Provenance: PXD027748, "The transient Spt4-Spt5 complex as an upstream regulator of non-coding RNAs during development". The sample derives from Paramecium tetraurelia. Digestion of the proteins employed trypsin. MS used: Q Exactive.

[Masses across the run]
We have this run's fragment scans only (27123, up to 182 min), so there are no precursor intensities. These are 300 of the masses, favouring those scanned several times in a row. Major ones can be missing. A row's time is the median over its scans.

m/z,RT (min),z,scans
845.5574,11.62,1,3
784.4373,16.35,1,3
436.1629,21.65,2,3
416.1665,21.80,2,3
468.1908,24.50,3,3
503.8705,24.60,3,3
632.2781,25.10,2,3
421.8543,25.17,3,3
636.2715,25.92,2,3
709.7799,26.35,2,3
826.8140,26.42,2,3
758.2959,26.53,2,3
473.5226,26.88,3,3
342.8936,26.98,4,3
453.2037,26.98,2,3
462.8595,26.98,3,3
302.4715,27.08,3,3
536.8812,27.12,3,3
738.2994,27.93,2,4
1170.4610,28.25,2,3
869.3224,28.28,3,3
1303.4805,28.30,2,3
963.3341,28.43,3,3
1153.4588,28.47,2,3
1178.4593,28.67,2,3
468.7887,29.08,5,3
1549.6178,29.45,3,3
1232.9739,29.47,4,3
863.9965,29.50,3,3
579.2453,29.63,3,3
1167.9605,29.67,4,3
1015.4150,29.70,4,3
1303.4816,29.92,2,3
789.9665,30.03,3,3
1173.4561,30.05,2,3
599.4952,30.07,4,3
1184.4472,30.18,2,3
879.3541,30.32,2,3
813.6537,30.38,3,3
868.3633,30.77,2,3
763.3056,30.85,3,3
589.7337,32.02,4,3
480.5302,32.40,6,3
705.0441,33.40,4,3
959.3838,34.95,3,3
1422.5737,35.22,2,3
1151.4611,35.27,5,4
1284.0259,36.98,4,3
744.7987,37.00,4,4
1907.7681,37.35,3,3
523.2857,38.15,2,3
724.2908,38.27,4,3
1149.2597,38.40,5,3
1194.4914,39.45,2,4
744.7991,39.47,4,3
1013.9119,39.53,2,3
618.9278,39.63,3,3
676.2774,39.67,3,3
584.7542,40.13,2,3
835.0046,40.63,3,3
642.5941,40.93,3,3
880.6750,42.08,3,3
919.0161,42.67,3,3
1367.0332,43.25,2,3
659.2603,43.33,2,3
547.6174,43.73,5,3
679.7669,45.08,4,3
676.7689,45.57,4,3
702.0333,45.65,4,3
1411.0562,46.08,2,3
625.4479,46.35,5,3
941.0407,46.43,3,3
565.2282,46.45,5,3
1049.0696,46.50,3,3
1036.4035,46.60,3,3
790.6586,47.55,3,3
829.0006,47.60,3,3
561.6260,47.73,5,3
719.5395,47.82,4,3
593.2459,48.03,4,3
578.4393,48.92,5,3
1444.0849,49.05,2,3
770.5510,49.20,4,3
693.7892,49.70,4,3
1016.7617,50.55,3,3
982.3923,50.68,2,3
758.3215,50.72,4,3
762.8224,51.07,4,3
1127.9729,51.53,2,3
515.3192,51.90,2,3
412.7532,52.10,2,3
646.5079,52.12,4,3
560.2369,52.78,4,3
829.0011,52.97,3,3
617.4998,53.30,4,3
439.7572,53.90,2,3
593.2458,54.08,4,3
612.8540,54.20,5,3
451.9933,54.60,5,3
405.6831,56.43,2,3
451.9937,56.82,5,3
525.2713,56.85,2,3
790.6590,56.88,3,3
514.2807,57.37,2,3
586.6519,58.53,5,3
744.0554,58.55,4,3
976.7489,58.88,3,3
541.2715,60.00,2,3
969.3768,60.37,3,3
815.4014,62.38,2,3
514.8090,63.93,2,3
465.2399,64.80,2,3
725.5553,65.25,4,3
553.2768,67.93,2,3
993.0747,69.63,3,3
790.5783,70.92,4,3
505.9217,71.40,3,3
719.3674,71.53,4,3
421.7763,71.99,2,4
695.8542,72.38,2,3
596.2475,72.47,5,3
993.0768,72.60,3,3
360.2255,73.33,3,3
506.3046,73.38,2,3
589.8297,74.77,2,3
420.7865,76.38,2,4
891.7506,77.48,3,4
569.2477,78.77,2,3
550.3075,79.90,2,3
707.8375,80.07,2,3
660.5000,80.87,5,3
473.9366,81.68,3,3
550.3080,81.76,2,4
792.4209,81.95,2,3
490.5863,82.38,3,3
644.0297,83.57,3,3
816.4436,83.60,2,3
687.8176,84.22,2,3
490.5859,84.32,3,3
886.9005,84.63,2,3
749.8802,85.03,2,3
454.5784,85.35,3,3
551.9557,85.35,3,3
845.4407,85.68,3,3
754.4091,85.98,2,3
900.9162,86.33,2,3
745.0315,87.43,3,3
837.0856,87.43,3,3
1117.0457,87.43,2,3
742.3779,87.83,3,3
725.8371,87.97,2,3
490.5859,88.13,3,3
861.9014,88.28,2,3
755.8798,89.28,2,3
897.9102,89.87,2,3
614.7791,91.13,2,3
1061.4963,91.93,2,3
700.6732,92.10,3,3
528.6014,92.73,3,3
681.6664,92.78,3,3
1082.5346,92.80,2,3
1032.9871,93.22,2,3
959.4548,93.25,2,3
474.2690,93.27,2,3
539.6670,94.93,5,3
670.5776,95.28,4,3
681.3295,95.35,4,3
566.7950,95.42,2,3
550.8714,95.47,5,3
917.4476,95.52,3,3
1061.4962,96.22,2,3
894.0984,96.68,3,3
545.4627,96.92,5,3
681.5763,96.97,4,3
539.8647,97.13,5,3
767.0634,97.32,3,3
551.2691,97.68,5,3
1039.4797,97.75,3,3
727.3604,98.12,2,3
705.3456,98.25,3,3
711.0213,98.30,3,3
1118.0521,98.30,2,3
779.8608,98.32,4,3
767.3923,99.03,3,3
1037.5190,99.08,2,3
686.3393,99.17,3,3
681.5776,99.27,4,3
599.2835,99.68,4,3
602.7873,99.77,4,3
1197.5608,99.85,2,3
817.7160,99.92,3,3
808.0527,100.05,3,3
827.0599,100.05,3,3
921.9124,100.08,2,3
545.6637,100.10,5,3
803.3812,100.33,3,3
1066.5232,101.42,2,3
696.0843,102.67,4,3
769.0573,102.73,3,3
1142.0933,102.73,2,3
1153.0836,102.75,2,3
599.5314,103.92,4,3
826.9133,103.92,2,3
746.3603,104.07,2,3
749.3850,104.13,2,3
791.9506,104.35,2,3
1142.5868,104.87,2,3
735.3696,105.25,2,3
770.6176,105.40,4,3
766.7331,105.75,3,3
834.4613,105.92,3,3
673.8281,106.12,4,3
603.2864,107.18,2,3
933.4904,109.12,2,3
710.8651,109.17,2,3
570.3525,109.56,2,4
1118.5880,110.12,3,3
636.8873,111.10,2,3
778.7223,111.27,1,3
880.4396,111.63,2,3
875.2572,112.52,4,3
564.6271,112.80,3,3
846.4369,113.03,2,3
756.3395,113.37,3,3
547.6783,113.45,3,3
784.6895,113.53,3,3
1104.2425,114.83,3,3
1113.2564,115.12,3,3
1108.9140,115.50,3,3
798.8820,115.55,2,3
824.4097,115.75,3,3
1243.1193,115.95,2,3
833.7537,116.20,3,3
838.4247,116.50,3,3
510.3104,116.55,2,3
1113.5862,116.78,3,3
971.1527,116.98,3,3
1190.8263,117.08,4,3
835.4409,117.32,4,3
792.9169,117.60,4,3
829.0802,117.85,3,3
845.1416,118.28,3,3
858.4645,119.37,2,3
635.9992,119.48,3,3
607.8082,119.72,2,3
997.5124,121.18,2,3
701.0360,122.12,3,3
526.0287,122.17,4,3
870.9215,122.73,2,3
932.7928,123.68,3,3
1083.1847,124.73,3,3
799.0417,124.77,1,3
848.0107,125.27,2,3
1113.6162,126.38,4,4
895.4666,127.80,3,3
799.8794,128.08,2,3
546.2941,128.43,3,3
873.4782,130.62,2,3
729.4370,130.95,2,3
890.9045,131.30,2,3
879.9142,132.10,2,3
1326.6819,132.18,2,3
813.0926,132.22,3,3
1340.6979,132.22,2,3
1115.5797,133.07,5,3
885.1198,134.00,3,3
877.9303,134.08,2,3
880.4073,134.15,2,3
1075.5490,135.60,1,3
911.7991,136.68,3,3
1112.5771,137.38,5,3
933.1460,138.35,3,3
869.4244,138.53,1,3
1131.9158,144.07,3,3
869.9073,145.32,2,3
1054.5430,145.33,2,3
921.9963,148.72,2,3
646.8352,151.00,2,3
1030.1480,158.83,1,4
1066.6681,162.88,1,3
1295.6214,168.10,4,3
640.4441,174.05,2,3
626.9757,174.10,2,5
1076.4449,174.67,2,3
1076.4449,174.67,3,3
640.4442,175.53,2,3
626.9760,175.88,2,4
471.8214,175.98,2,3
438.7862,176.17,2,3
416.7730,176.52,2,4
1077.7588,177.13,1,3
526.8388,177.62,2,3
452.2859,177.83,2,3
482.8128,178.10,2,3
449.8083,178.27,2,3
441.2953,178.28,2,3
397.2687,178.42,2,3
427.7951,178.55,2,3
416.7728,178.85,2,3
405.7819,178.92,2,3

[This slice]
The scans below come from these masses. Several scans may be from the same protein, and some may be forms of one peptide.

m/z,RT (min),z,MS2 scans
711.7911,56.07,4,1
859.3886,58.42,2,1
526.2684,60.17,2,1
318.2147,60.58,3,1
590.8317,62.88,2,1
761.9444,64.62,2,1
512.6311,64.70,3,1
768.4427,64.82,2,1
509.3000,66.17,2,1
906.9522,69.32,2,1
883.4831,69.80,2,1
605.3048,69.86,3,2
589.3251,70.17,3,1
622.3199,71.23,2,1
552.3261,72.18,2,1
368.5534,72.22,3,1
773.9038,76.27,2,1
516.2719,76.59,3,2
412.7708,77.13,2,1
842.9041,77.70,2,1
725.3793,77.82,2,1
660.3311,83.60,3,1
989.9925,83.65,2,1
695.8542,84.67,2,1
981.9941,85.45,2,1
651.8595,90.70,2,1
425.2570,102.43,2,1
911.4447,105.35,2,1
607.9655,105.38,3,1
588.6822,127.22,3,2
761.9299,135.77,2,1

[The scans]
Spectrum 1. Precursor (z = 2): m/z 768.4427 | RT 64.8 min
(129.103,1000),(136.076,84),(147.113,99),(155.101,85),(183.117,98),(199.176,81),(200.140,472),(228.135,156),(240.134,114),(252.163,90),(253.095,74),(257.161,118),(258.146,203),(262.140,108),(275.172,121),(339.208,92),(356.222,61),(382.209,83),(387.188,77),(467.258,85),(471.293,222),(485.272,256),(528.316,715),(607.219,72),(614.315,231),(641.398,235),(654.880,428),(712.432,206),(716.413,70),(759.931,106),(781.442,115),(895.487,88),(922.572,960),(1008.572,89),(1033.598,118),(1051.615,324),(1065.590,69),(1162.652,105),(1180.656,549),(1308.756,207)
Marked peaks: 147.113 y1 | 275.172 y2 | 471.293 y4 | 528.316 y5 | 641.398 y6 | 712.432 y7 | 922.572 y9 | 1051.615 y10 | 1180.656 y11 | 1308.756 y12 | 654.880 y12²⁺ | 228.135 b2 | 485.272 b4 | 614.315 b5 | 895.487 b8 | 1008.572 b9 | 1065.590 b10 | 1162.652 b11 | 129.103 y1-H2O | 257.161 y2-H2O | 258.146 y2-NH3 | 1033.598 y10-H2O | 467.258 b4-H2O | 200.140 a2 | 759.931 parent-NH3²⁺ | 382.209 internal GPVQ | 387.188 internal KEE
Best candidate: NLKEEPLAIGPVQK [0.99]
From: a variant or close relative of Small ribosomal subunit protein uS5 (GSPATT00029722001, A0BKM4)

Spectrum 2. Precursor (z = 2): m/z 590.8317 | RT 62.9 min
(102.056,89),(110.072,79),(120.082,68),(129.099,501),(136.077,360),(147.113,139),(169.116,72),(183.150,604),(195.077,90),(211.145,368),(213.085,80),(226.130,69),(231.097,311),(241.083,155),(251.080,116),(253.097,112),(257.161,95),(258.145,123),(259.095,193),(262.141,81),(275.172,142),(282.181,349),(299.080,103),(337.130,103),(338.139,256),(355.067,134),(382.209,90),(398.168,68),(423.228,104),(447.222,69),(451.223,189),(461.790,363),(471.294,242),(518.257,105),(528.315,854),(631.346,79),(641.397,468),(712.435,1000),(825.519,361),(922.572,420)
Compared with scan 1, this peptide measures about 355.22 Da lighter. Shared peaks include scan 1's y1, y2, y4, y5, y6, y7 and y9. Shifted by that mass: scan 1's b5 to 259.095 (b2 here).
Marked peaks: 147.113 y1 | 275.172 y2 | 471.294 y4 | 528.315 y5 | 641.397 y6 | 712.435 y7 | 825.519 y8 | 922.572 y9 | 461.790 y9²⁺ | 259.095 b2 | 257.161 y2-H2O | 258.145 y2-NH3 | 241.083 b2-H2O | 338.139 b3-H2O | 451.223 b4-H2O | 102.056 a1 | 231.097 a2 | 183.150 internal PL-CO | 211.145 internal PL | 282.181 internal PLA | 382.209 internal GPVQ
Best candidate: EEPLAIGPVQK [0.99]
From: Small ribosomal subunit protein uS5 (GSPATT00029722001, A0BKM4)

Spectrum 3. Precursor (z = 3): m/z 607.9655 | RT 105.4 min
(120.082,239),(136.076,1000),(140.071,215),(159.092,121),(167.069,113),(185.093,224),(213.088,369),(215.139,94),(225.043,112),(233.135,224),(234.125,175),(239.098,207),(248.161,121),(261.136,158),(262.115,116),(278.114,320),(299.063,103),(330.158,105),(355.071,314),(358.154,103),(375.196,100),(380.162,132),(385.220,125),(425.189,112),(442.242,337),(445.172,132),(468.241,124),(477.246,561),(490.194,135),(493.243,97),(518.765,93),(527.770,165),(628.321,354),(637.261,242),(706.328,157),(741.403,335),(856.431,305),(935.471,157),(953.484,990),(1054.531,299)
Marked peaks: 248.161 y2 | 385.220 y3 | 442.242 y4 | 628.321 y5 | 741.403 y6 | 856.431 y7 | 953.484 y8 | 477.246 y8²⁺ | 1054.531 y9 | 527.770 y9²⁺ | 935.471 y8-H2O | 468.241 y8-H2O²⁺ | 518.765 y9-H2O²⁺ | 213.088 b2-H2O | 490.194 b4-H2O | 637.261 b5-H2O | 215.139 internal LT | 278.114 internal YN | 706.328 internal PDLWGH | 120.082 imm. F | 136.076 imm. Y | 159.092 imm. W
Best candidate: ETYNFLTPDLWGHTK [0.99]
From: Small ribosomal subunit protein uS5 (GSPATT00029722001, A0BKM4)

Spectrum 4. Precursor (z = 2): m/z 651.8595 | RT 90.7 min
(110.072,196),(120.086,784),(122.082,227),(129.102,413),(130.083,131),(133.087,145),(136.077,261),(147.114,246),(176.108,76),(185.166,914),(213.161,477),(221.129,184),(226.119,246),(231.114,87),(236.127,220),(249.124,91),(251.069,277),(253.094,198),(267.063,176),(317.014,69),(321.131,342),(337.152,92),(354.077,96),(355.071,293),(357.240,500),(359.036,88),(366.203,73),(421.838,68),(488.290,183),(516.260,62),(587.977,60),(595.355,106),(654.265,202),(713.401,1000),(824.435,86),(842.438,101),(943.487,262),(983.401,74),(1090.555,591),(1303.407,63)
Marked peaks: 147.114 y1 | 488.290 y4 | 713.401 y6 | 842.438 y7 | 943.487 y8 | 1090.555 y9 | 213.161 b2 | 129.102 y1-H2O | 824.435 y7-H2O | 185.166 a2
Best candidate: LVFTEPQMPIK [0.99]
From: Sulfide:quinone oxidoreductase, mitochondrial (GSPATT00026170001, A0EEV6)

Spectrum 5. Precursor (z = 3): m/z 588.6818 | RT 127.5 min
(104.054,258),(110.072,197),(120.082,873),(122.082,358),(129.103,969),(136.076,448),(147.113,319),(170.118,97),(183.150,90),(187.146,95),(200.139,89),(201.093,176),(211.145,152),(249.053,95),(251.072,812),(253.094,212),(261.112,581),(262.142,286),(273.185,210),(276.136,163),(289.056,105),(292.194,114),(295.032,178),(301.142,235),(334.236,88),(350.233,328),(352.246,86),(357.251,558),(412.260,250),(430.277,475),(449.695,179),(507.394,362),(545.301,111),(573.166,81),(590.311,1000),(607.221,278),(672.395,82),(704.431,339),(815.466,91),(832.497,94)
Marked peaks: 147.113 y1 | 357.251 y3 | 704.431 y6 | 832.497 y7 | 672.395 b6 | 129.103 y1-H2O | 815.466 y7-NH3 | 120.082 imm. F
Best candidate: IKSLETIFQFSIPIK [0.90]
From: Small ribosomal subunit protein uS5 (GSPATT00029722001, A0BKM4)

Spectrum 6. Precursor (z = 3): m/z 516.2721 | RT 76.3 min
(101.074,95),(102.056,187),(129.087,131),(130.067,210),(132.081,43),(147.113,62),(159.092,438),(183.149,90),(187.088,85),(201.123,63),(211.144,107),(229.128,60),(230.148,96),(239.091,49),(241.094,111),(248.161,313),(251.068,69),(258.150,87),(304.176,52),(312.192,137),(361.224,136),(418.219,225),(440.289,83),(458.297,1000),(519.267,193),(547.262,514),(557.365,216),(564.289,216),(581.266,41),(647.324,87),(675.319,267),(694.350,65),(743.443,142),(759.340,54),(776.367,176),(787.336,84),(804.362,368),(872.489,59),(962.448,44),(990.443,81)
Marked peaks: 147.113 y1 | 248.161 y2 | 458.297 y4 | 557.365 y5 | 743.443 y6 | 872.489 y7 | 304.176 b2 | 418.219 b4 | 547.262 b5 | 675.319 b6 | 804.362 b7 | 990.443 b8 | 230.148 y2-H2O | 440.289 y4-H2O | 787.336 b7-NH3 | 519.267 a5 | 647.324 a6 | 776.367 a7 | 962.448 a8 | 183.149 internal PL-CO | 211.144 internal PL | 312.192 internal PLT | 102.056 imm. E | 159.092 imm. W
Best candidate: RFGGEQEWVPLTK [0.99]
From: Small ribosomal subunit protein uS5 (GSPATT00029722001, A0BKM4)

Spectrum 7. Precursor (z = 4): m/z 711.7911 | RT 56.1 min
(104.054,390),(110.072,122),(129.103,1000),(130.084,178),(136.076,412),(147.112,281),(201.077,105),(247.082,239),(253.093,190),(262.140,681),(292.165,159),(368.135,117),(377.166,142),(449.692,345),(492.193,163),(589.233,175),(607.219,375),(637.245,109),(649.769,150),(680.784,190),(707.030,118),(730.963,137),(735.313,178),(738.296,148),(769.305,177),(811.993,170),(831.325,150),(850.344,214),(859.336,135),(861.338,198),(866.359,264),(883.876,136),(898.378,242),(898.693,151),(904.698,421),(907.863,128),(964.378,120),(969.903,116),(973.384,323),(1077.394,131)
Marked peaks: -
Best candidate: no confident match

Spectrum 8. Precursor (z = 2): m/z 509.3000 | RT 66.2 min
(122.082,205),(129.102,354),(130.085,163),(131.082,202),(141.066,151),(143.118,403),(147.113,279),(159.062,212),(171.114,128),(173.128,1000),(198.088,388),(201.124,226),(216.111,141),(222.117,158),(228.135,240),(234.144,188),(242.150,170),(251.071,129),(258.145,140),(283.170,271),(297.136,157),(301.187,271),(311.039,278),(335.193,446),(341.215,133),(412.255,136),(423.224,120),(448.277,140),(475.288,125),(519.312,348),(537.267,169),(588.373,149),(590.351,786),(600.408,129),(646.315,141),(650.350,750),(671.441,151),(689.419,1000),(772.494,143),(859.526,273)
Marked peaks: 147.113 y1 | 234.144 y2 | 335.193 y3 | 448.277 y4 | 519.312 y5 | 590.351 y6 | 689.419 y7 | 859.526 y9 | 129.102 y1-H2O | 130.085 y1-NH3 | 141.066 b2-H2O | 198.088 b3-H2O | 131.082 a2 | 242.150 internal VAA
Best candidate: GTGIVAAITSK [0.99]
From: Small ribosomal subunit protein uS5 (GSPATT00029722001, A0BKM4)

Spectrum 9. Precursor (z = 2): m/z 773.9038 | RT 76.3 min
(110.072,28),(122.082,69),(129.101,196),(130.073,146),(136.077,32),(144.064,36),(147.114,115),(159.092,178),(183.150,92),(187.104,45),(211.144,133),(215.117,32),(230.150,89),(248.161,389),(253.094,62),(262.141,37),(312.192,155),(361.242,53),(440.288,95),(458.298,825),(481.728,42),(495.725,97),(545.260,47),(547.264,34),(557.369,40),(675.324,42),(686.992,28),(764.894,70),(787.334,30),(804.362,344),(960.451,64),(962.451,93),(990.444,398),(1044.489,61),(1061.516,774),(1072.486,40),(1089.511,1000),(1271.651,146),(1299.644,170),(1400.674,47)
Same neutral mass as scan 6, in a different charge state and at about the same time. Recurring here: scan 6's b5, b6, b7, b8, y1, y2, y4 and y5.
Marked peaks: 147.114 y1 | 248.161 y2 | 361.242 y3 | 458.298 y4 | 557.369 y5 | 547.264 b5 | 675.324 b6 | 804.362 b7 | 990.444 b8 | 495.725 b8²⁺ | 1089.511 b9 | 545.260 b9²⁺ | 1299.644 b11 | 1400.674 b12 | 129.101 y1-H2O | 230.150 y2-H2O | 440.288 y4-H2O | 787.334 b7-NH3 | 1072.486 b9-NH3 | 962.451 a8 | 1061.516 a9 | 1271.651 a11 | 764.894 parent-H2O²⁺ | 183.150 internal PL-CO | 211.144 internal PL | 312.192 internal PLT | 159.092 imm. W
Best candidate: RFGGEQEWVPLTK [0.99]
From: Small ribosomal subunit protein uS5 (GSPATT00029722001, A0BKM4)

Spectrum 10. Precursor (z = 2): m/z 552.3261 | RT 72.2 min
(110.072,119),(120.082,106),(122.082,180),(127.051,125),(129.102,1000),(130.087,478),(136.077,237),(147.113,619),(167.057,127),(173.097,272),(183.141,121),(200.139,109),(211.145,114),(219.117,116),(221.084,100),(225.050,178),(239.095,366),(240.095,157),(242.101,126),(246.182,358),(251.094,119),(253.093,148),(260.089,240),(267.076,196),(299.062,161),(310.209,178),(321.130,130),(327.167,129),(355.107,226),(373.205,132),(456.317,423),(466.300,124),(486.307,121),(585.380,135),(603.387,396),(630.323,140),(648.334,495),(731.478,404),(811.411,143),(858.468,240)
Marked peaks: 147.113 y1 | 246.182 y2 | 456.317 y4 | 603.387 y5 | 731.478 y6 | 466.300 y8²⁺ | 260.089 b3 | 648.334 b6 | 373.205 b7²⁺ | 858.468 b8 | 129.102 y1-H2O | 130.087 y1-NH3 | 630.323 b6-H2O | 211.145 internal PI | 486.307 internal IKFP | 120.082 imm. F
Best candidate: GDSIKFPIVK [0.99]
From: 60S ribosomal protein L18a (GSPATT00006197001, A0C0M7)

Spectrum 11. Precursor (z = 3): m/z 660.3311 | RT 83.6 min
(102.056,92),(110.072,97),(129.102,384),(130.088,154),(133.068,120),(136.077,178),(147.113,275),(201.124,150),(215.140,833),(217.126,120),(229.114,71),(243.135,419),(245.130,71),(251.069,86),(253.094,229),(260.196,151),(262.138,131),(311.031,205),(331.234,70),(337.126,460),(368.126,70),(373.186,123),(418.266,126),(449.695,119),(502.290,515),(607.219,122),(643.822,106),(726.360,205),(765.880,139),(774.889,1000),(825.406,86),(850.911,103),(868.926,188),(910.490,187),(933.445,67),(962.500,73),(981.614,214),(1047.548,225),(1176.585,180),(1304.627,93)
Marked peaks: 147.113 y1 | 260.196 y2 | 331.234 y3 | 418.266 y4 | 910.490 y8 | 1047.548 y9 | 1176.585 y10 | 1304.627 y11 | 726.360 y12²⁺ | 774.889 y13²⁺ | 825.406 y14²⁺ | 868.926 y15²⁺ | 933.445 y16²⁺ | 243.135 b2 | 129.102 y1-H2O | 130.088 y1-NH3 | 201.124 y4-NH3²⁺ | 643.822 y11-H2O²⁺ | 765.880 y13-H2O²⁺ | 215.140 a2 | 245.130 internal PF | 373.186 internal PFQ | 102.056 imm. E | 110.072 imm. H | 136.077 imm. Y
Best candidate: LESTPFQEHSEYLSALK [0.99]
From: a variant or close relative of Small ribosomal subunit protein uS5 (GSPATT00029722001, A0BKM4)

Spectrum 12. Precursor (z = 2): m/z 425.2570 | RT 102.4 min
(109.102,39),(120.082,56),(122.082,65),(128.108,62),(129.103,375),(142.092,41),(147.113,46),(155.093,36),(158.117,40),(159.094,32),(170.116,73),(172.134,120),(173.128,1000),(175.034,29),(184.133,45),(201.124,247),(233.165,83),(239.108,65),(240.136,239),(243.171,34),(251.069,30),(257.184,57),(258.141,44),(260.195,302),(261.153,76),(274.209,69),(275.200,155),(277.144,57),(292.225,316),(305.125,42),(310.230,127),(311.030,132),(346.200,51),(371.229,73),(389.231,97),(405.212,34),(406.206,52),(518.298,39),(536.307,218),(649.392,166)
Marked peaks: 147.113 y1 | 260.195 y2 | 536.307 y4 | 649.392 y5 | 201.124 b2 | 129.103 y1-H2O | 243.171 y2-NH3 | 518.298 y4-H2O | 173.128 a2 | 120.082 imm. F
Best candidate: SIIEFIK [0.20]; or SIIEFLK [0.20]; or SLIEFLK [0.20]; or SILEFLK [0.20]
Leucine and isoleucine cannot be told apart here.
From: NACHT domain-containing protein (GSPATT00000566001, A0CJ90)

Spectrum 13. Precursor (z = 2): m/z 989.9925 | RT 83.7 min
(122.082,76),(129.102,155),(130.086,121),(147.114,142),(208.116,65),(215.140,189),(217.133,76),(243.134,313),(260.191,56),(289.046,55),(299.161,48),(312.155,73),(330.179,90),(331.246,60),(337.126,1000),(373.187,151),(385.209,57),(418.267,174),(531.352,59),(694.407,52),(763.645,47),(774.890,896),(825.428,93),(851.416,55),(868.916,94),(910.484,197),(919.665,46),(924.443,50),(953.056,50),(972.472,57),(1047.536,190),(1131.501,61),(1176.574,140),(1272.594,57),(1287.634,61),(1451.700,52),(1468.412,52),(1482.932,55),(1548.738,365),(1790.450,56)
Same neutral mass as scan 11, at another charge and at about the same time. Recurring here: that scan's b2, y1, y4, y8, y9, y10, y13²⁺ and y15²⁺.
Marked peaks: 147.114 y1 | 418.267 y4 | 531.352 y5 | 694.407 y6 | 910.484 y8 | 1047.536 y9 | 1176.574 y10 | 1451.700 y12 | 774.890 y13²⁺ | 825.428 y14²⁺ | 868.916 y15²⁺ | 243.134 b2 | 129.102 y1-H2O | 130.086 y1-NH3 | 1287.634 y11-NH3 | 924.443 y16-H2O²⁺ | 312.155 b3-H2O | 215.140 a2 | 373.187 internal PFQ
Best candidate: LESTPFQEHSEYLSALK [0.99]
From: a variant or close relative of Small ribosomal subunit protein uS5 (GSPATT00029722001, A0BKM4)

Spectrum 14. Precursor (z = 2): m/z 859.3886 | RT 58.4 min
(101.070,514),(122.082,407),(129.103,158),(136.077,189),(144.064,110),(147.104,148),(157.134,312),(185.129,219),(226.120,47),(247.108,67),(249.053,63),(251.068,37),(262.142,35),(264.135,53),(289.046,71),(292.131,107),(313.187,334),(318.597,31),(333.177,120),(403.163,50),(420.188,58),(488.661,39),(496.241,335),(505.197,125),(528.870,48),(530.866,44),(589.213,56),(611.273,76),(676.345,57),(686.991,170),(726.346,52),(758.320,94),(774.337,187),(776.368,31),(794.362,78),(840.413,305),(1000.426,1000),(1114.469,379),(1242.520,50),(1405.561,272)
Marked peaks: 333.177 y3 | 496.241 y4 | 611.273 y5 | 774.337 y6 | 1000.426 y8 | 1114.469 y9 | 1242.520 y10 | 185.129 b2 | 313.187 b3 | 129.103 y1-H2O | 758.320 y12-H2O²⁺ | 157.134 a2 | 264.135 internal QY-CO | 292.131 internal QY | 420.188 internal QYQ | 505.197 internal PEYD | 101.070 imm. Q | 136.077 imm. Y
Best candidate: ALQYQNPEYDYGEK [0.99]
From: PCI domain-containing protein (GSPATT00005499001, A0BUN6)

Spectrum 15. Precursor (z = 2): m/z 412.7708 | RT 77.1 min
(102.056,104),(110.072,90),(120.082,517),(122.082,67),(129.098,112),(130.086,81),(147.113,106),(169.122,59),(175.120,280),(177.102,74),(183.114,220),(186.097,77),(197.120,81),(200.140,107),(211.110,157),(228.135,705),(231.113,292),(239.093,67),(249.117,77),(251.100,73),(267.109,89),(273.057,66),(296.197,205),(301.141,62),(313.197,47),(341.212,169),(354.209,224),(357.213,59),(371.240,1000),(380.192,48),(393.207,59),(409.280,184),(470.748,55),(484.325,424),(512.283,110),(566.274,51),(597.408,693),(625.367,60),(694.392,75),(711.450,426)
Marked peaks: 175.120 y1 | 371.240 y3 | 484.325 y4 | 597.408 y5 | 711.450 y6 | 228.135 b2 | 354.209 y3-NH3 | 211.110 b2-NH3 | 200.140 a2
Best candidate: LNLIPVR [0.99]
From: Small ribosomal subunit protein uS5 (GSPATT00029722001, A0BKM4)

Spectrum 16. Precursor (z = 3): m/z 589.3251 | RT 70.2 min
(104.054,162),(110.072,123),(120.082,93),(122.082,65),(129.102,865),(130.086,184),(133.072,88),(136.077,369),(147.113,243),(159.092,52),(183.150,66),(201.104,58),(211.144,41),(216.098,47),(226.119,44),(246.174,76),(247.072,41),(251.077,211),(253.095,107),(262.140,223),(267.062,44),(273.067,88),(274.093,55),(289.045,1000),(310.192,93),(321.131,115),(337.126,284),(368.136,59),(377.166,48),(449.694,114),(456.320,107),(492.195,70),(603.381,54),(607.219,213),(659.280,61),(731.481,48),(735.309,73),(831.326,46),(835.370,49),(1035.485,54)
Compared with scan 10, the neutral mass is about 662.32 Da heavier. Shared peaks include that scan's y1, y4, y5 and y6.
Marked peaks: 147.113 y1 | 456.320 y4 | 603.381 y5 | 731.481 y6 | 216.098 b2 | 835.370 b7 | 1035.485 b9 | 129.102 y1-H2O | 130.086 y1-NH3 | 120.082 imm. F | 136.077 imm. Y
Best candidate: TNQYRGDSIKFPIVK [0.90]
From: 60S ribosomal protein L18a (GSPATT00006197001, A0C0M7)

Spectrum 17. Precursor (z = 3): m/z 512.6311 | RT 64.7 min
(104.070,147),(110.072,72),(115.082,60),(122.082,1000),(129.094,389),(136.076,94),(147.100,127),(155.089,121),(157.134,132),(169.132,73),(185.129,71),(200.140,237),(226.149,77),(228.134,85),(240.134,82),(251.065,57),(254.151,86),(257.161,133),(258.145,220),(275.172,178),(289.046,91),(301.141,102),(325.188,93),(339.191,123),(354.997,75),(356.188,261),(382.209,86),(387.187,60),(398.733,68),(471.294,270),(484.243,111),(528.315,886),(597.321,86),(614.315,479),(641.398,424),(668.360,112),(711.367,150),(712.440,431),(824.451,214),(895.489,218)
Same neutral mass as scan 1, in a different charge state and at about the same time. Recurring here: that scan's b2, b5, b8, y2, y4, y5, y6 and y7.
Marked peaks: 275.172 y2 | 471.294 y4 | 528.315 y5 | 641.398 y6 | 712.440 y7 | 228.134 b2 | 614.315 b5 | 711.367 b6 | 356.188 b6²⁺ | 824.451 b7 | 895.489 b8 | 257.161 y2-H2O | 258.145 y2-NH3 | 200.140 a2 | 157.134 internal LA-CO | 185.129 internal LA | 254.151 internal GPV | 325.188 internal PVQ | 382.209 internal GPVQ | 387.187 internal KEE | 484.243 internal KEEP
Best candidate: NLKEEPLAIGPVQK [0.99]
From: a variant or close relative of Small ribosomal subunit protein uS5 (GSPATT00029722001, A0BKM4)

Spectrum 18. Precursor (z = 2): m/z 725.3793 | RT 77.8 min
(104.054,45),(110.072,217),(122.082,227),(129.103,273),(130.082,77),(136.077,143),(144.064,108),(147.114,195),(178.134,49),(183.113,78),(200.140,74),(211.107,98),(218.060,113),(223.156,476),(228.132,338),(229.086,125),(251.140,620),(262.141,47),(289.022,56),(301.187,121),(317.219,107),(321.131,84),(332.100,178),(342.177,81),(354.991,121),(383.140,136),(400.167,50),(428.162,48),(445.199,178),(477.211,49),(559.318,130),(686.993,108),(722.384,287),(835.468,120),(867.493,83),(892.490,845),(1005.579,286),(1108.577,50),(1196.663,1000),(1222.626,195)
Marked peaks: 147.114 y1 | 317.219 y3 | 559.318 y5 | 722.384 y6 | 835.468 y7 | 892.490 y8 | 1005.579 y9 | 1108.577 y10 | 1222.626 y11 | 228.132 b2 | 342.177 b3 | 129.103 y1-H2O | 211.107 b2-NH3 | 428.162 b4-NH3 | 200.140 a2 | 332.100 internal NNC | 477.211 internal YNQA | 136.077 imm. Y
Best candidate: INNCLGLYNQAVK [0.99]
From: PCI domain-containing protein (GSPATT00005499001, A0BUN6)

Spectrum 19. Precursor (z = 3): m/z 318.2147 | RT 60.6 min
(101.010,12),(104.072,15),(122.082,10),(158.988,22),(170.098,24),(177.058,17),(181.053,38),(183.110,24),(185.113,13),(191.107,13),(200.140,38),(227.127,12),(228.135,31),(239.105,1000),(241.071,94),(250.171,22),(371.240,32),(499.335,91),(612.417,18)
Relative to scan 15, this peptide measures about 128.10 Da heavier. The peaks in common include that scan's b2. Moved by the same mass: scan 15's y3 to 499.335 (y4 here), y4 to 612.417 (y5 here).
Marked peaks: 499.335 y4 | 250.171 y4²⁺ | 612.417 y5 | 228.135 b2 | 200.140 a2
Best candidate: LNLIPVRK [0.70]; or something else [0.30]
From: Small ribosomal subunit protein uS5 (GSPATT00029722001, A0BKM4), if the peptide is right

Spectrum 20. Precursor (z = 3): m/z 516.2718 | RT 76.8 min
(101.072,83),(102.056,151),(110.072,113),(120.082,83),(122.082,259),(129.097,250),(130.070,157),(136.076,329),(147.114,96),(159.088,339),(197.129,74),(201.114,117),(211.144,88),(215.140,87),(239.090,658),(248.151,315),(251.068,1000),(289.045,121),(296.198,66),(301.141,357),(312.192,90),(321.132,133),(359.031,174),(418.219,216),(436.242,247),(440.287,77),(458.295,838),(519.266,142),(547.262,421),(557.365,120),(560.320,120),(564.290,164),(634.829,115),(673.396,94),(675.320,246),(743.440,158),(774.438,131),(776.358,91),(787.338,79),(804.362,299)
Same neutral mass as scan 9, in a different charge state. Recurring here: scan 9's b5, b6, b7, y1, y4 and y5.
Marked peaks: 147.114 y1 | 458.295 y4 | 557.365 y5 | 743.440 y6 | 418.219 b4 | 547.262 b5 | 675.320 b6 | 804.362 b7 | 440.287 y4-H2O | 787.338 b7-NH3 | 519.266 a5 | 312.192 internal PLT | 101.072 imm. Q | 102.056 imm. E | 120.082 imm. F
Best candidate: RFGGEQEWVPLTK [0.99]
From: Small ribosomal subunit protein uS5 (GSPATT00029722001, A0BKM4)

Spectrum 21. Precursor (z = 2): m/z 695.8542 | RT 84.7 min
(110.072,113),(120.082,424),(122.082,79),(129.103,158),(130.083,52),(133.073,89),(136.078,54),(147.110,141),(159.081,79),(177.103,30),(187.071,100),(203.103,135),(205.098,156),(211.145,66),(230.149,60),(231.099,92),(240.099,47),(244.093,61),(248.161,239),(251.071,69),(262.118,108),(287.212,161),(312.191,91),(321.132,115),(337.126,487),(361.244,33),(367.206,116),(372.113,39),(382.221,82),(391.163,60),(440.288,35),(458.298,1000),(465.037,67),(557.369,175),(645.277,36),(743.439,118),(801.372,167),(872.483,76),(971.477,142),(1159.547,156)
Against scan 9, this peptide measures about 156.10 Da lighter. The peaks in common include that scan's y2, y3, y4 and y5. Shifted by that mass: scan 9's b5 to 391.163 (b4 here).
Marked peaks: 248.161 y2 | 361.244 y3 | 458.298 y4 | 557.369 y5 | 743.439 y6 | 872.483 y7 | 205.098 b2 | 262.118 b3 | 391.163 b4 | 129.103 y1-H2O | 230.149 y2-H2O | 440.288 y4-H2O | 177.103 a2 | 187.071 internal GE | 211.145 internal PL | 244.093 internal GGE | 312.191 internal PLT | 120.082 imm. F
Best candidate: FGGEQEWVPLTK [0.99]
From: Small ribosomal subunit protein uS5 (GSPATT00029722001, A0BKM4)

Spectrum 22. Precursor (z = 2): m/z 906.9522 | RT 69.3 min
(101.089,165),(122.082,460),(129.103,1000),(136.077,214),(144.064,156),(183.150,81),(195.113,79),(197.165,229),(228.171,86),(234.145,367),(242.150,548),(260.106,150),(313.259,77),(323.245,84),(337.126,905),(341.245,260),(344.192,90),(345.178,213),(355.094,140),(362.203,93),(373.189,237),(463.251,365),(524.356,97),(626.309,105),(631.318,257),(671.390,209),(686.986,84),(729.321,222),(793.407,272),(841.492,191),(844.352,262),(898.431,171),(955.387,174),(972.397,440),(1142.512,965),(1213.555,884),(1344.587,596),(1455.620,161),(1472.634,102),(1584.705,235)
Marked peaks: 234.145 y2 | 362.203 y3 | 463.251 y4 | 626.309 y5 | 729.321 y6 | 844.352 y7 | 972.397 y8 | 1142.512 y10 | 1213.555 y11 | 1344.587 y12 | 1472.634 y13 | 228.171 b2 | 671.390 b6 | 841.492 b8 | 129.103 y1-H2O | 344.192 y3-H2O | 345.178 y3-NH3 | 955.387 y8-NH3 | 1455.620 y13-NH3 | 323.245 b3-H2O | 313.259 a3 | 898.431 parent-NH3²⁺ | 242.150 internal LQ | 260.106 internal QM | 373.189 internal LQM | 136.077 imm. Y
Best candidate: KVLQMAGIQDCYTQSK [0.99]
From: Small ribosomal subunit protein uS5 (GSPATT00029722001, A0BKM4)

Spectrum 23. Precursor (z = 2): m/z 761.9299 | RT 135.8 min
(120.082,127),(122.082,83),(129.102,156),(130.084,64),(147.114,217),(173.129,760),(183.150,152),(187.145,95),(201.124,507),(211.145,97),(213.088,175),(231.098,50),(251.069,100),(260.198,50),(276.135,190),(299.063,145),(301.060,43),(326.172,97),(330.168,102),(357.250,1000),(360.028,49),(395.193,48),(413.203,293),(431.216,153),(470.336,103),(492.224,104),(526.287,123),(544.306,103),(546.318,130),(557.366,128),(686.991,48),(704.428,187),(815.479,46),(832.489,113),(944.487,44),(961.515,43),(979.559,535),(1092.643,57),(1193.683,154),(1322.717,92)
Compared with scan 5, this peptide measures about 241.18 Da lighter. Shared peaks include that scan's y1, y3, y6 and y7. Shifted by that mass: that scan's b6 to 431.216 (b4 here).
Marked peaks: 147.114 y1 | 260.198 y2 | 357.250 y3 | 470.336 y4 | 557.366 y5 | 704.428 y6 | 832.489 y7 | 979.559 y8 | 1092.643 y9 | 1193.683 y10 | 1322.717 y11 | 201.124 b2 | 330.168 b3 | 431.216 b4 | 544.306 b5 | 129.102 y1-H2O | 130.084 y1-NH3 | 815.479 y7-NH3 | 413.203 b4-H2O | 526.287 b5-H2O | 173.129 a2 | 183.150 internal IP-CO | 211.145 internal IP | 213.088 internal ET-H2O | 231.098 internal ET | 276.135 internal FQ | 120.082 imm. F
Best candidate: SLETIFQFSIPIK [0.99]
From: Small ribosomal subunit protein uS5 (GSPATT00029722001, A0BKM4)

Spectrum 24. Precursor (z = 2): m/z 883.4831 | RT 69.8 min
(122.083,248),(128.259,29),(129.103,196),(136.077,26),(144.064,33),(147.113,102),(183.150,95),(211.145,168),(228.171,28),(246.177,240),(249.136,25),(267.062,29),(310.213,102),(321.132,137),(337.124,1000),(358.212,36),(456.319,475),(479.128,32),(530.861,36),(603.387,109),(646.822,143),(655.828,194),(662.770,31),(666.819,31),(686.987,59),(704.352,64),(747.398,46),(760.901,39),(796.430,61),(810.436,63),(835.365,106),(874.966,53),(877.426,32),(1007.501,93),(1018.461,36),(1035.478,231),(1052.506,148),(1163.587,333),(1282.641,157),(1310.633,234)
The same neutral mass as scan 16, at another charge and at about the same time. Recurring here: scan 16's b7, b9, y1, y4 and y5.
Marked peaks: 147.113 y1 | 246.177 y2 | 456.319 y4 | 603.387 y5 | 835.365 b7 | 1035.478 b9 | 1163.587 b10 | 1310.633 b11 | 655.828 b11²⁺ | 704.352 b12²⁺ | 760.901 b13²⁺ | 810.436 b14²⁺ | 129.103 y1-H2O | 228.171 y2-H2O | 1018.461 b9-NH3 | 646.822 b11-H2O²⁺ | 874.966 parent-NH3²⁺ | 183.150 internal PI-CO | 211.145 internal PI | 310.213 internal PIV | 358.212 internal FPI | 136.077 imm. Y
Best candidate: TNQYRGDSIKFPIVK [0.99]
From: 60S ribosomal protein L18a (GSPATT00006197001, A0C0M7)

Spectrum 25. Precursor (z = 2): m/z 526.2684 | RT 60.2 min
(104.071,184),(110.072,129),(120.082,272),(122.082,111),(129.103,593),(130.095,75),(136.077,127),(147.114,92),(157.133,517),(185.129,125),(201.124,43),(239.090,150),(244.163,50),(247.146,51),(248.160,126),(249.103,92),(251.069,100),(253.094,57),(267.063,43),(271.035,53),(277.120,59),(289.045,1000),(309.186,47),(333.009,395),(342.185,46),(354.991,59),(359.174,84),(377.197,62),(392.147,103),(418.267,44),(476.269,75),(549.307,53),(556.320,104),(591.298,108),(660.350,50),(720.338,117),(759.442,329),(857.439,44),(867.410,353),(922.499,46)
Marked peaks: 147.114 y1 | 248.160 y2 | 377.197 y3 | 476.269 y4 | 591.298 y5 | 720.338 y6 | 867.410 y7 | 185.129 b2 | 129.103 y1-H2O | 157.133 a2 | 392.147 internal FED | 120.082 imm. F
Best candidate: AIFEDVETK [0.99]
From: FAD/NAD(P)-binding domain-containing protein (GSPATT00030239001, A0BM38)
Likely also present: KYPLMLGTK, 2+, precursor 525.80. Ions: 418.267 y4 | 549.307 y5 | 759.442 y7 | 922.499 y8

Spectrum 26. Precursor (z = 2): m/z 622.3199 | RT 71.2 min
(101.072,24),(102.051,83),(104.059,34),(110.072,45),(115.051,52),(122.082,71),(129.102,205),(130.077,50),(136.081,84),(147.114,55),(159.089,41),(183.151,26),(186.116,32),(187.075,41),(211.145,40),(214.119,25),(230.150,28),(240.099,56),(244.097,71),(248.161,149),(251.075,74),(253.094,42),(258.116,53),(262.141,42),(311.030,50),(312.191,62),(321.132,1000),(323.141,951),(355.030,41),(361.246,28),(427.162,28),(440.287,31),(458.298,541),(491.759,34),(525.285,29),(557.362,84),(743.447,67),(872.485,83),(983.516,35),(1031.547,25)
Against scan 21, the neutral mass is about 147.07 Da lighter. The peaks in common include scan 21's y2, y3, y4, y5, y6 and y7. Moved by the same mass: that scan's b3 to 115.051 (b2 here), b4 to 244.097 (b3 here).
Marked peaks: 147.114 y1 | 248.161 y2 | 361.246 y3 | 458.298 y4 | 557.362 y5 | 743.447 y6 | 872.485 y7 | 115.051 b2 | 244.097 b3 | 129.102 y1-H2O | 230.150 y2-H2O | 440.287 y4-H2O | 983.516 y8-NH3 | 312.191 internal PLT | 101.072 imm. Q | 159.089 imm. W
Best candidate: GGEQEWVPLTK [0.99]
From: Small ribosomal subunit protein uS5 (GSPATT00029722001, A0BKM4)

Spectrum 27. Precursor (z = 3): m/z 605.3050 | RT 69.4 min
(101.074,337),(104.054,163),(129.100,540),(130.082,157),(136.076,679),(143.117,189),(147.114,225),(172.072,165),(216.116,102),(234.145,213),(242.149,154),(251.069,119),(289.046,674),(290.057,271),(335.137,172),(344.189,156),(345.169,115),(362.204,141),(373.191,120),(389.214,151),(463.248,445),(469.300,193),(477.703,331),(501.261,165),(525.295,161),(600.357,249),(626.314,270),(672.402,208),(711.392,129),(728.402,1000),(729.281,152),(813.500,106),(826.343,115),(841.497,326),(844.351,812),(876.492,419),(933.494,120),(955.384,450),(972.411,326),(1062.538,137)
Marked peaks: 147.114 y1 | 234.145 y2 | 362.204 y3 | 463.248 y4 | 626.314 y5 | 844.351 y7 | 972.411 y8 | 600.357 b5 | 841.497 b8 | 344.189 y3-H2O | 826.343 y7-H2O | 955.384 y8-NH3 | 477.703 y8-H2O²⁺ | 711.392 b7-NH3 | 813.500 a8 | 242.149 internal LQ | 373.191 internal LQM | 104.054 imm. M | 136.076 imm. Y
Best candidate: KVLQMAGIQDCYTQSK isolated at M+1 [0.99]
From: Small ribosomal subunit protein uS5 (GSPATT00029722001, A0BKM4)

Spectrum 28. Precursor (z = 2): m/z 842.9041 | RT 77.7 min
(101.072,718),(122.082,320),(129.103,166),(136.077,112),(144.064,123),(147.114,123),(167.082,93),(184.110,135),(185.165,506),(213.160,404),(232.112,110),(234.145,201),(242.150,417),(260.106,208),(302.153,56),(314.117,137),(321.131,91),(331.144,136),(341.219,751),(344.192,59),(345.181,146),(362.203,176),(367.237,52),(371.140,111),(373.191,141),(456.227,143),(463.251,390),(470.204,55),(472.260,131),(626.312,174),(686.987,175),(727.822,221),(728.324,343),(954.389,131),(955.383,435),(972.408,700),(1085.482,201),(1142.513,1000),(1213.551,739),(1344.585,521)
Against scan 22, this peptide measures about 128.10 Da lighter. Recurring here: scan 22's y2, y3, y4, y5, y8, y10, y11 and y12.
Marked peaks: 147.114 y1 | 234.145 y2 | 362.203 y3 | 463.251 y4 | 626.312 y5 | 972.408 y8 | 1085.482 y9 | 1142.513 y10 | 1213.551 y11 | 1344.585 y12 | 213.160 b2 | 341.219 b3 | 472.260 b4 | 129.103 y1-H2O | 344.192 y3-H2O | 345.181 y3-NH3 | 954.389 y8-H2O | 955.383 y8-NH3 | 727.822 y13-H2O²⁺ | 185.165 a2 | 232.112 internal QM-CO | 242.150 internal LQ | 260.106 internal QM | 331.144 internal QMA | 373.191 internal LQM | 101.072 imm. Q | 136.077 imm. Y | 728.324 y13-H2O²⁺ isotope
Best candidate: VLQMAGIQDCYTQSK [0.99]
From: Small ribosomal subunit protein uS5 (GSPATT00029722001, A0BKM4)

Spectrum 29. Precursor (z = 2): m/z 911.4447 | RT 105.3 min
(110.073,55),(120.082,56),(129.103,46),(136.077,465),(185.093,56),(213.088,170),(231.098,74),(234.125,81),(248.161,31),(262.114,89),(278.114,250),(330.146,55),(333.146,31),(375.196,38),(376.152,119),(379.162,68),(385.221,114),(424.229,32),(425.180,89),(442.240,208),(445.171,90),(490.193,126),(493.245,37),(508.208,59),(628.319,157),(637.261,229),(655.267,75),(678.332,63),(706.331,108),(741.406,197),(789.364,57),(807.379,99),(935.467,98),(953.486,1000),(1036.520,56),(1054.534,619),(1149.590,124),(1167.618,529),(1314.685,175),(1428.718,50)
The same neutral mass as scan 3, at another charge and at about the same time. Shared peaks include scan 3's y2, y3, y4, y5, y6, y8 and y9.
Marked peaks: 248.161 y2 | 385.221 y3 | 442.240 y4 | 628.319 y5 | 741.406 y6 | 953.486 y8 | 1054.534 y9 | 1167.618 y10 | 1314.685 y11 | 1428.718 y12 | 231.098 b2 | 508.208 b4 | 655.267 b5 | 129.103 y1-H2O | 424.229 y4-H2O | 935.467 y8-H2O | 1036.520 y9-H2O | 213.088 b2-H2O | 376.152 b3-H2O | 490.193 b4-H2O | 637.261 b5-H2O | 278.114 internal YN | 379.162 internal TYN | 425.180 internal YNF | 706.331 internal PDLWGH | 110.073 imm. H | 120.082 imm. F | 136.077 imm. Y
Best candidate: ETYNFLTPDLWGHTK [0.99]
From: Small ribosomal subunit protein uS5 (GSPATT00029722001, A0BKM4)

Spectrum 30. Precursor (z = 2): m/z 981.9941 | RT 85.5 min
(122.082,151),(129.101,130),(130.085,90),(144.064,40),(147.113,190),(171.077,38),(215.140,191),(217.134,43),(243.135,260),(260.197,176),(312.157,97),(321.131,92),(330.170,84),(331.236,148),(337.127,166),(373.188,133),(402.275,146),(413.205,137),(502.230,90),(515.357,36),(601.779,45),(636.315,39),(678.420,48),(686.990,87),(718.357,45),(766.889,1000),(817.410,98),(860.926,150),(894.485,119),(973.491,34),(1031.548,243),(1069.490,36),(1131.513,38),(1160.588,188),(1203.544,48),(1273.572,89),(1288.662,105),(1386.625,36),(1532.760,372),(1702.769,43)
Marked peaks: 147.113 y1 | 260.197 y2 | 331.236 y3 | 402.275 y4 | 515.357 y5 | 678.420 y6 | 894.485 y8 | 1031.548 y9 | 1160.588 y10 | 1288.662 y11 | 718.357 y12²⁺ | 1532.760 y13 | 766.889 y13²⁺ | 817.410 y14²⁺ | 860.926 y15²⁺ | 243.135 b2 | 330.170 b3 | 1069.490 b9 | 129.101 y1-H2O | 130.085 y1-NH3 | 636.315 y11-NH3²⁺ | 312.157 b3-H2O | 413.205 b4-H2O | 215.140 a2 | 973.491 parent-NH3²⁺ | 373.188 internal PFQ | 502.230 internal PFQE
Best candidate: LESTPFQEHSEYLAALK [0.99]
From: Small ribosomal subunit protein uS5 (GSPATT00029722001, A0BKM4)

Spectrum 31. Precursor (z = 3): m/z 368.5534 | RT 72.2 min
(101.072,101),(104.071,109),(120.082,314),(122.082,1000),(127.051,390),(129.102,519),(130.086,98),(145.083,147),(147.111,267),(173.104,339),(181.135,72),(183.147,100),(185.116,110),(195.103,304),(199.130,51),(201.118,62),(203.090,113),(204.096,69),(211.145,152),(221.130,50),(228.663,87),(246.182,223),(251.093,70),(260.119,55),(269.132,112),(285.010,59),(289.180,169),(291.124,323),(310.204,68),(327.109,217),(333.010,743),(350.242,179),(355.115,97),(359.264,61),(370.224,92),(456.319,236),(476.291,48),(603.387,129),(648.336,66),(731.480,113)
Same neutral mass as scan 10, at another charge and at about the same time. Recurring here: scan 10's b6, y1, y2, y4, y5 and y6.
Marked peaks: 147.111 y1 | 246.182 y2 | 359.264 y3 | 456.319 y4 | 228.663 y4²⁺ | 603.387 y5 | 731.480 y6 | 648.336 b6 | 129.102 y1-H2O | 130.086 y1-NH3 | 120.082 imm. F
Best candidate: GDSIKFPIVK [0.99]
From: 60S ribosomal protein L18a (GSPATT00006197001, A0C0M7)

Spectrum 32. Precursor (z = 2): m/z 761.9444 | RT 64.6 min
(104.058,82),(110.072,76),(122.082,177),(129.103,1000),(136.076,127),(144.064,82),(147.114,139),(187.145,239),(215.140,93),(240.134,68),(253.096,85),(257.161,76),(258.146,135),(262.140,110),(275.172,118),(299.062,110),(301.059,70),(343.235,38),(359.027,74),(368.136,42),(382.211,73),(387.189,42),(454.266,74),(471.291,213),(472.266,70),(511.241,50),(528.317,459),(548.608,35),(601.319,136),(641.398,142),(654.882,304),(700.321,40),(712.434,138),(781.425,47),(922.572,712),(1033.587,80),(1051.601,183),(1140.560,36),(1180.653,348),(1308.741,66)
Against scan 2, this peptide measures about 342.23 Da heavier. Shared peaks include that scan's y1, y2, y4, y5, y6, y7 and y9. Moved by the same mass: that scan's b2 to 601.319 (b5 here).
Marked peaks: 147.114 y1 | 275.172 y2 | 471.291 y4 | 528.317 y5 | 641.398 y6 | 712.434 y7 | 922.572 y9 | 1051.601 y10 | 1180.653 y11 | 1308.741 y12 | 654.882 y12²⁺ | 215.140 b2 | 343.235 b3 | 601.319 b5 | 129.103 y1-H2O | 257.161 y2-H2O | 258.146 y2-NH3 | 1033.587 y10-H2O | 454.266 b4-H2O | 187.145 a2 | 382.211 internal GPVQ | 387.189 internal KEE
Best candidate: TLKEEPLAIGPVQK [0.99]
From: Small ribosomal subunit protein uS5 (GSPATT00029722001, A0BKM4)

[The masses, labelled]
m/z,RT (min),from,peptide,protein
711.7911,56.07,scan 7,no label,-
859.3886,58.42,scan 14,ALQYQNPEYDYGEK,PCI domain-containing protein (A0BUN6)
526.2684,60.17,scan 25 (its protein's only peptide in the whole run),AIFEDVETK,FAD/NAD(P)-binding domain-containing protein (A0BM38) (rests on one peptide)
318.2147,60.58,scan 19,LNLIPVRK (uncertain),"Small ribosomal subunit protein uS5 (A0BKM4), if the peptide is right"
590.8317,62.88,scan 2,EEPLAIGPVQK,Small ribosomal subunit protein uS5 (A0BKM4)
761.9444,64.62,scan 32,TLKEEPLAIGPVQK,Small ribosomal subunit protein uS5 (A0BKM4)
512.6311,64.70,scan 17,NLKEEPLAIGPVQK,a variant or close relative of Small ribosomal subunit protein uS5 (A0BKM4)
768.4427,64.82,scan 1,NLKEEPLAIGPVQK,a variant or close relative of Small ribosomal subunit protein uS5 (A0BKM4)
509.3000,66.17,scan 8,GTGIVAAITSK,Small ribosomal subunit protein uS5 (A0BKM4)
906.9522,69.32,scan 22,KVLQMAGIQDCYTQSK,Small ribosomal subunit protein uS5 (A0BKM4)
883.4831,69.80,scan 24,TNQYRGDSIKFPIVK,60S ribosomal protein L18a (A0C0M7)
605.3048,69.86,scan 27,KVLQMAGIQDCYTQSK isolated at M+1,Small ribosomal subunit protein uS5 (A0BKM4)
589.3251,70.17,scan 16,TNQYRGDSIKFPIVK,60S ribosomal protein L18a (A0C0M7)
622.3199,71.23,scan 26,GGEQEWVPLTK,Small ribosomal subunit protein uS5 (A0BKM4)
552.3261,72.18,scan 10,GDSIKFPIVK,60S ribosomal protein L18a (A0C0M7)
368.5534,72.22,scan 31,GDSIKFPIVK,60S ribosomal protein L18a (A0C0M7)
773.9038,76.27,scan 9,RFGGEQEWVPLTK,Small ribosomal subunit protein uS5 (A0BKM4)
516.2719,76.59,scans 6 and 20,RFGGEQEWVPLTK,Small ribosomal subunit protein uS5 (A0BKM4)
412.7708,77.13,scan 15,LNLIPVR,Small ribosomal subunit protein uS5 (A0BKM4)
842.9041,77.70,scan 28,VLQMAGIQDCYTQSK,Small ribosomal subunit protein uS5 (A0BKM4)
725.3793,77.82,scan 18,INNCLGLYNQAVK,PCI domain-containing protein (A0BUN6)
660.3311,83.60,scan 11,LESTPFQEHSEYLSALK,a variant or close relative of Small ribosomal subunit protein uS5 (A0BKM4)
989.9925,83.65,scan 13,LESTPFQEHSEYLSALK,a variant or close relative of Small ribosomal subunit protein uS5 (A0BKM4)
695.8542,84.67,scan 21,FGGEQEWVPLTK,Small ribosomal subunit protein uS5 (A0BKM4)
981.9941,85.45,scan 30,LESTPFQEHSEYLAALK,Small ribosomal subunit protein uS5 (A0BKM4)
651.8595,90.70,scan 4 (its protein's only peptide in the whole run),LVFTEPQMPIK,"Sulfide:quinone oxidoreductase, mitochondrial (A0EEV6) (rests on one peptide)"
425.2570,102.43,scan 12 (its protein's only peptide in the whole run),SIIEFIK (I or L uncertain),NACHT domain-containing protein (A0CJ90) (rests on one peptide)
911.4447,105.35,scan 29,ETYNFLTPDLWGHTK,Small ribosomal subunit protein uS5 (A0BKM4)
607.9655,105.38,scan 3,ETYNFLTPDLWGHTK,Small ribosomal subunit protein uS5 (A0BKM4)
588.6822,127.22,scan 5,IKSLETIFQFSIPIK,Small ribosomal subunit protein uS5 (A0BKM4)
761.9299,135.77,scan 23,SLETIFQFSIPIK,Small ribosomal subunit protein uS5 (A0BKM4)

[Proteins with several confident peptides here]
- Scans 1, 2, 3, 5, 6, 8, 9, 11, 13, 15, 17, 20, 21, 22, 23, 26, 27, 28, 29, 30 and 32: 15 peptides of Small ribosomal subunit protein uS5 (GSPATT00029722001, A0BKM4) or of its close relatives. Scan 19 may belong here too.
- Scans 10, 16, 24 and 31: 2 peptides of 60S ribosomal protein L18a (GSPATT00006197001, A0C0M7). These scans cover residues 154-168 of its 192 residues.
- Scans 14 and 18: 2 peptides of PCI domain-containing protein (GSPATT00005499001, A0BUN6). These scans cover residues 439-465 of its 484 residues.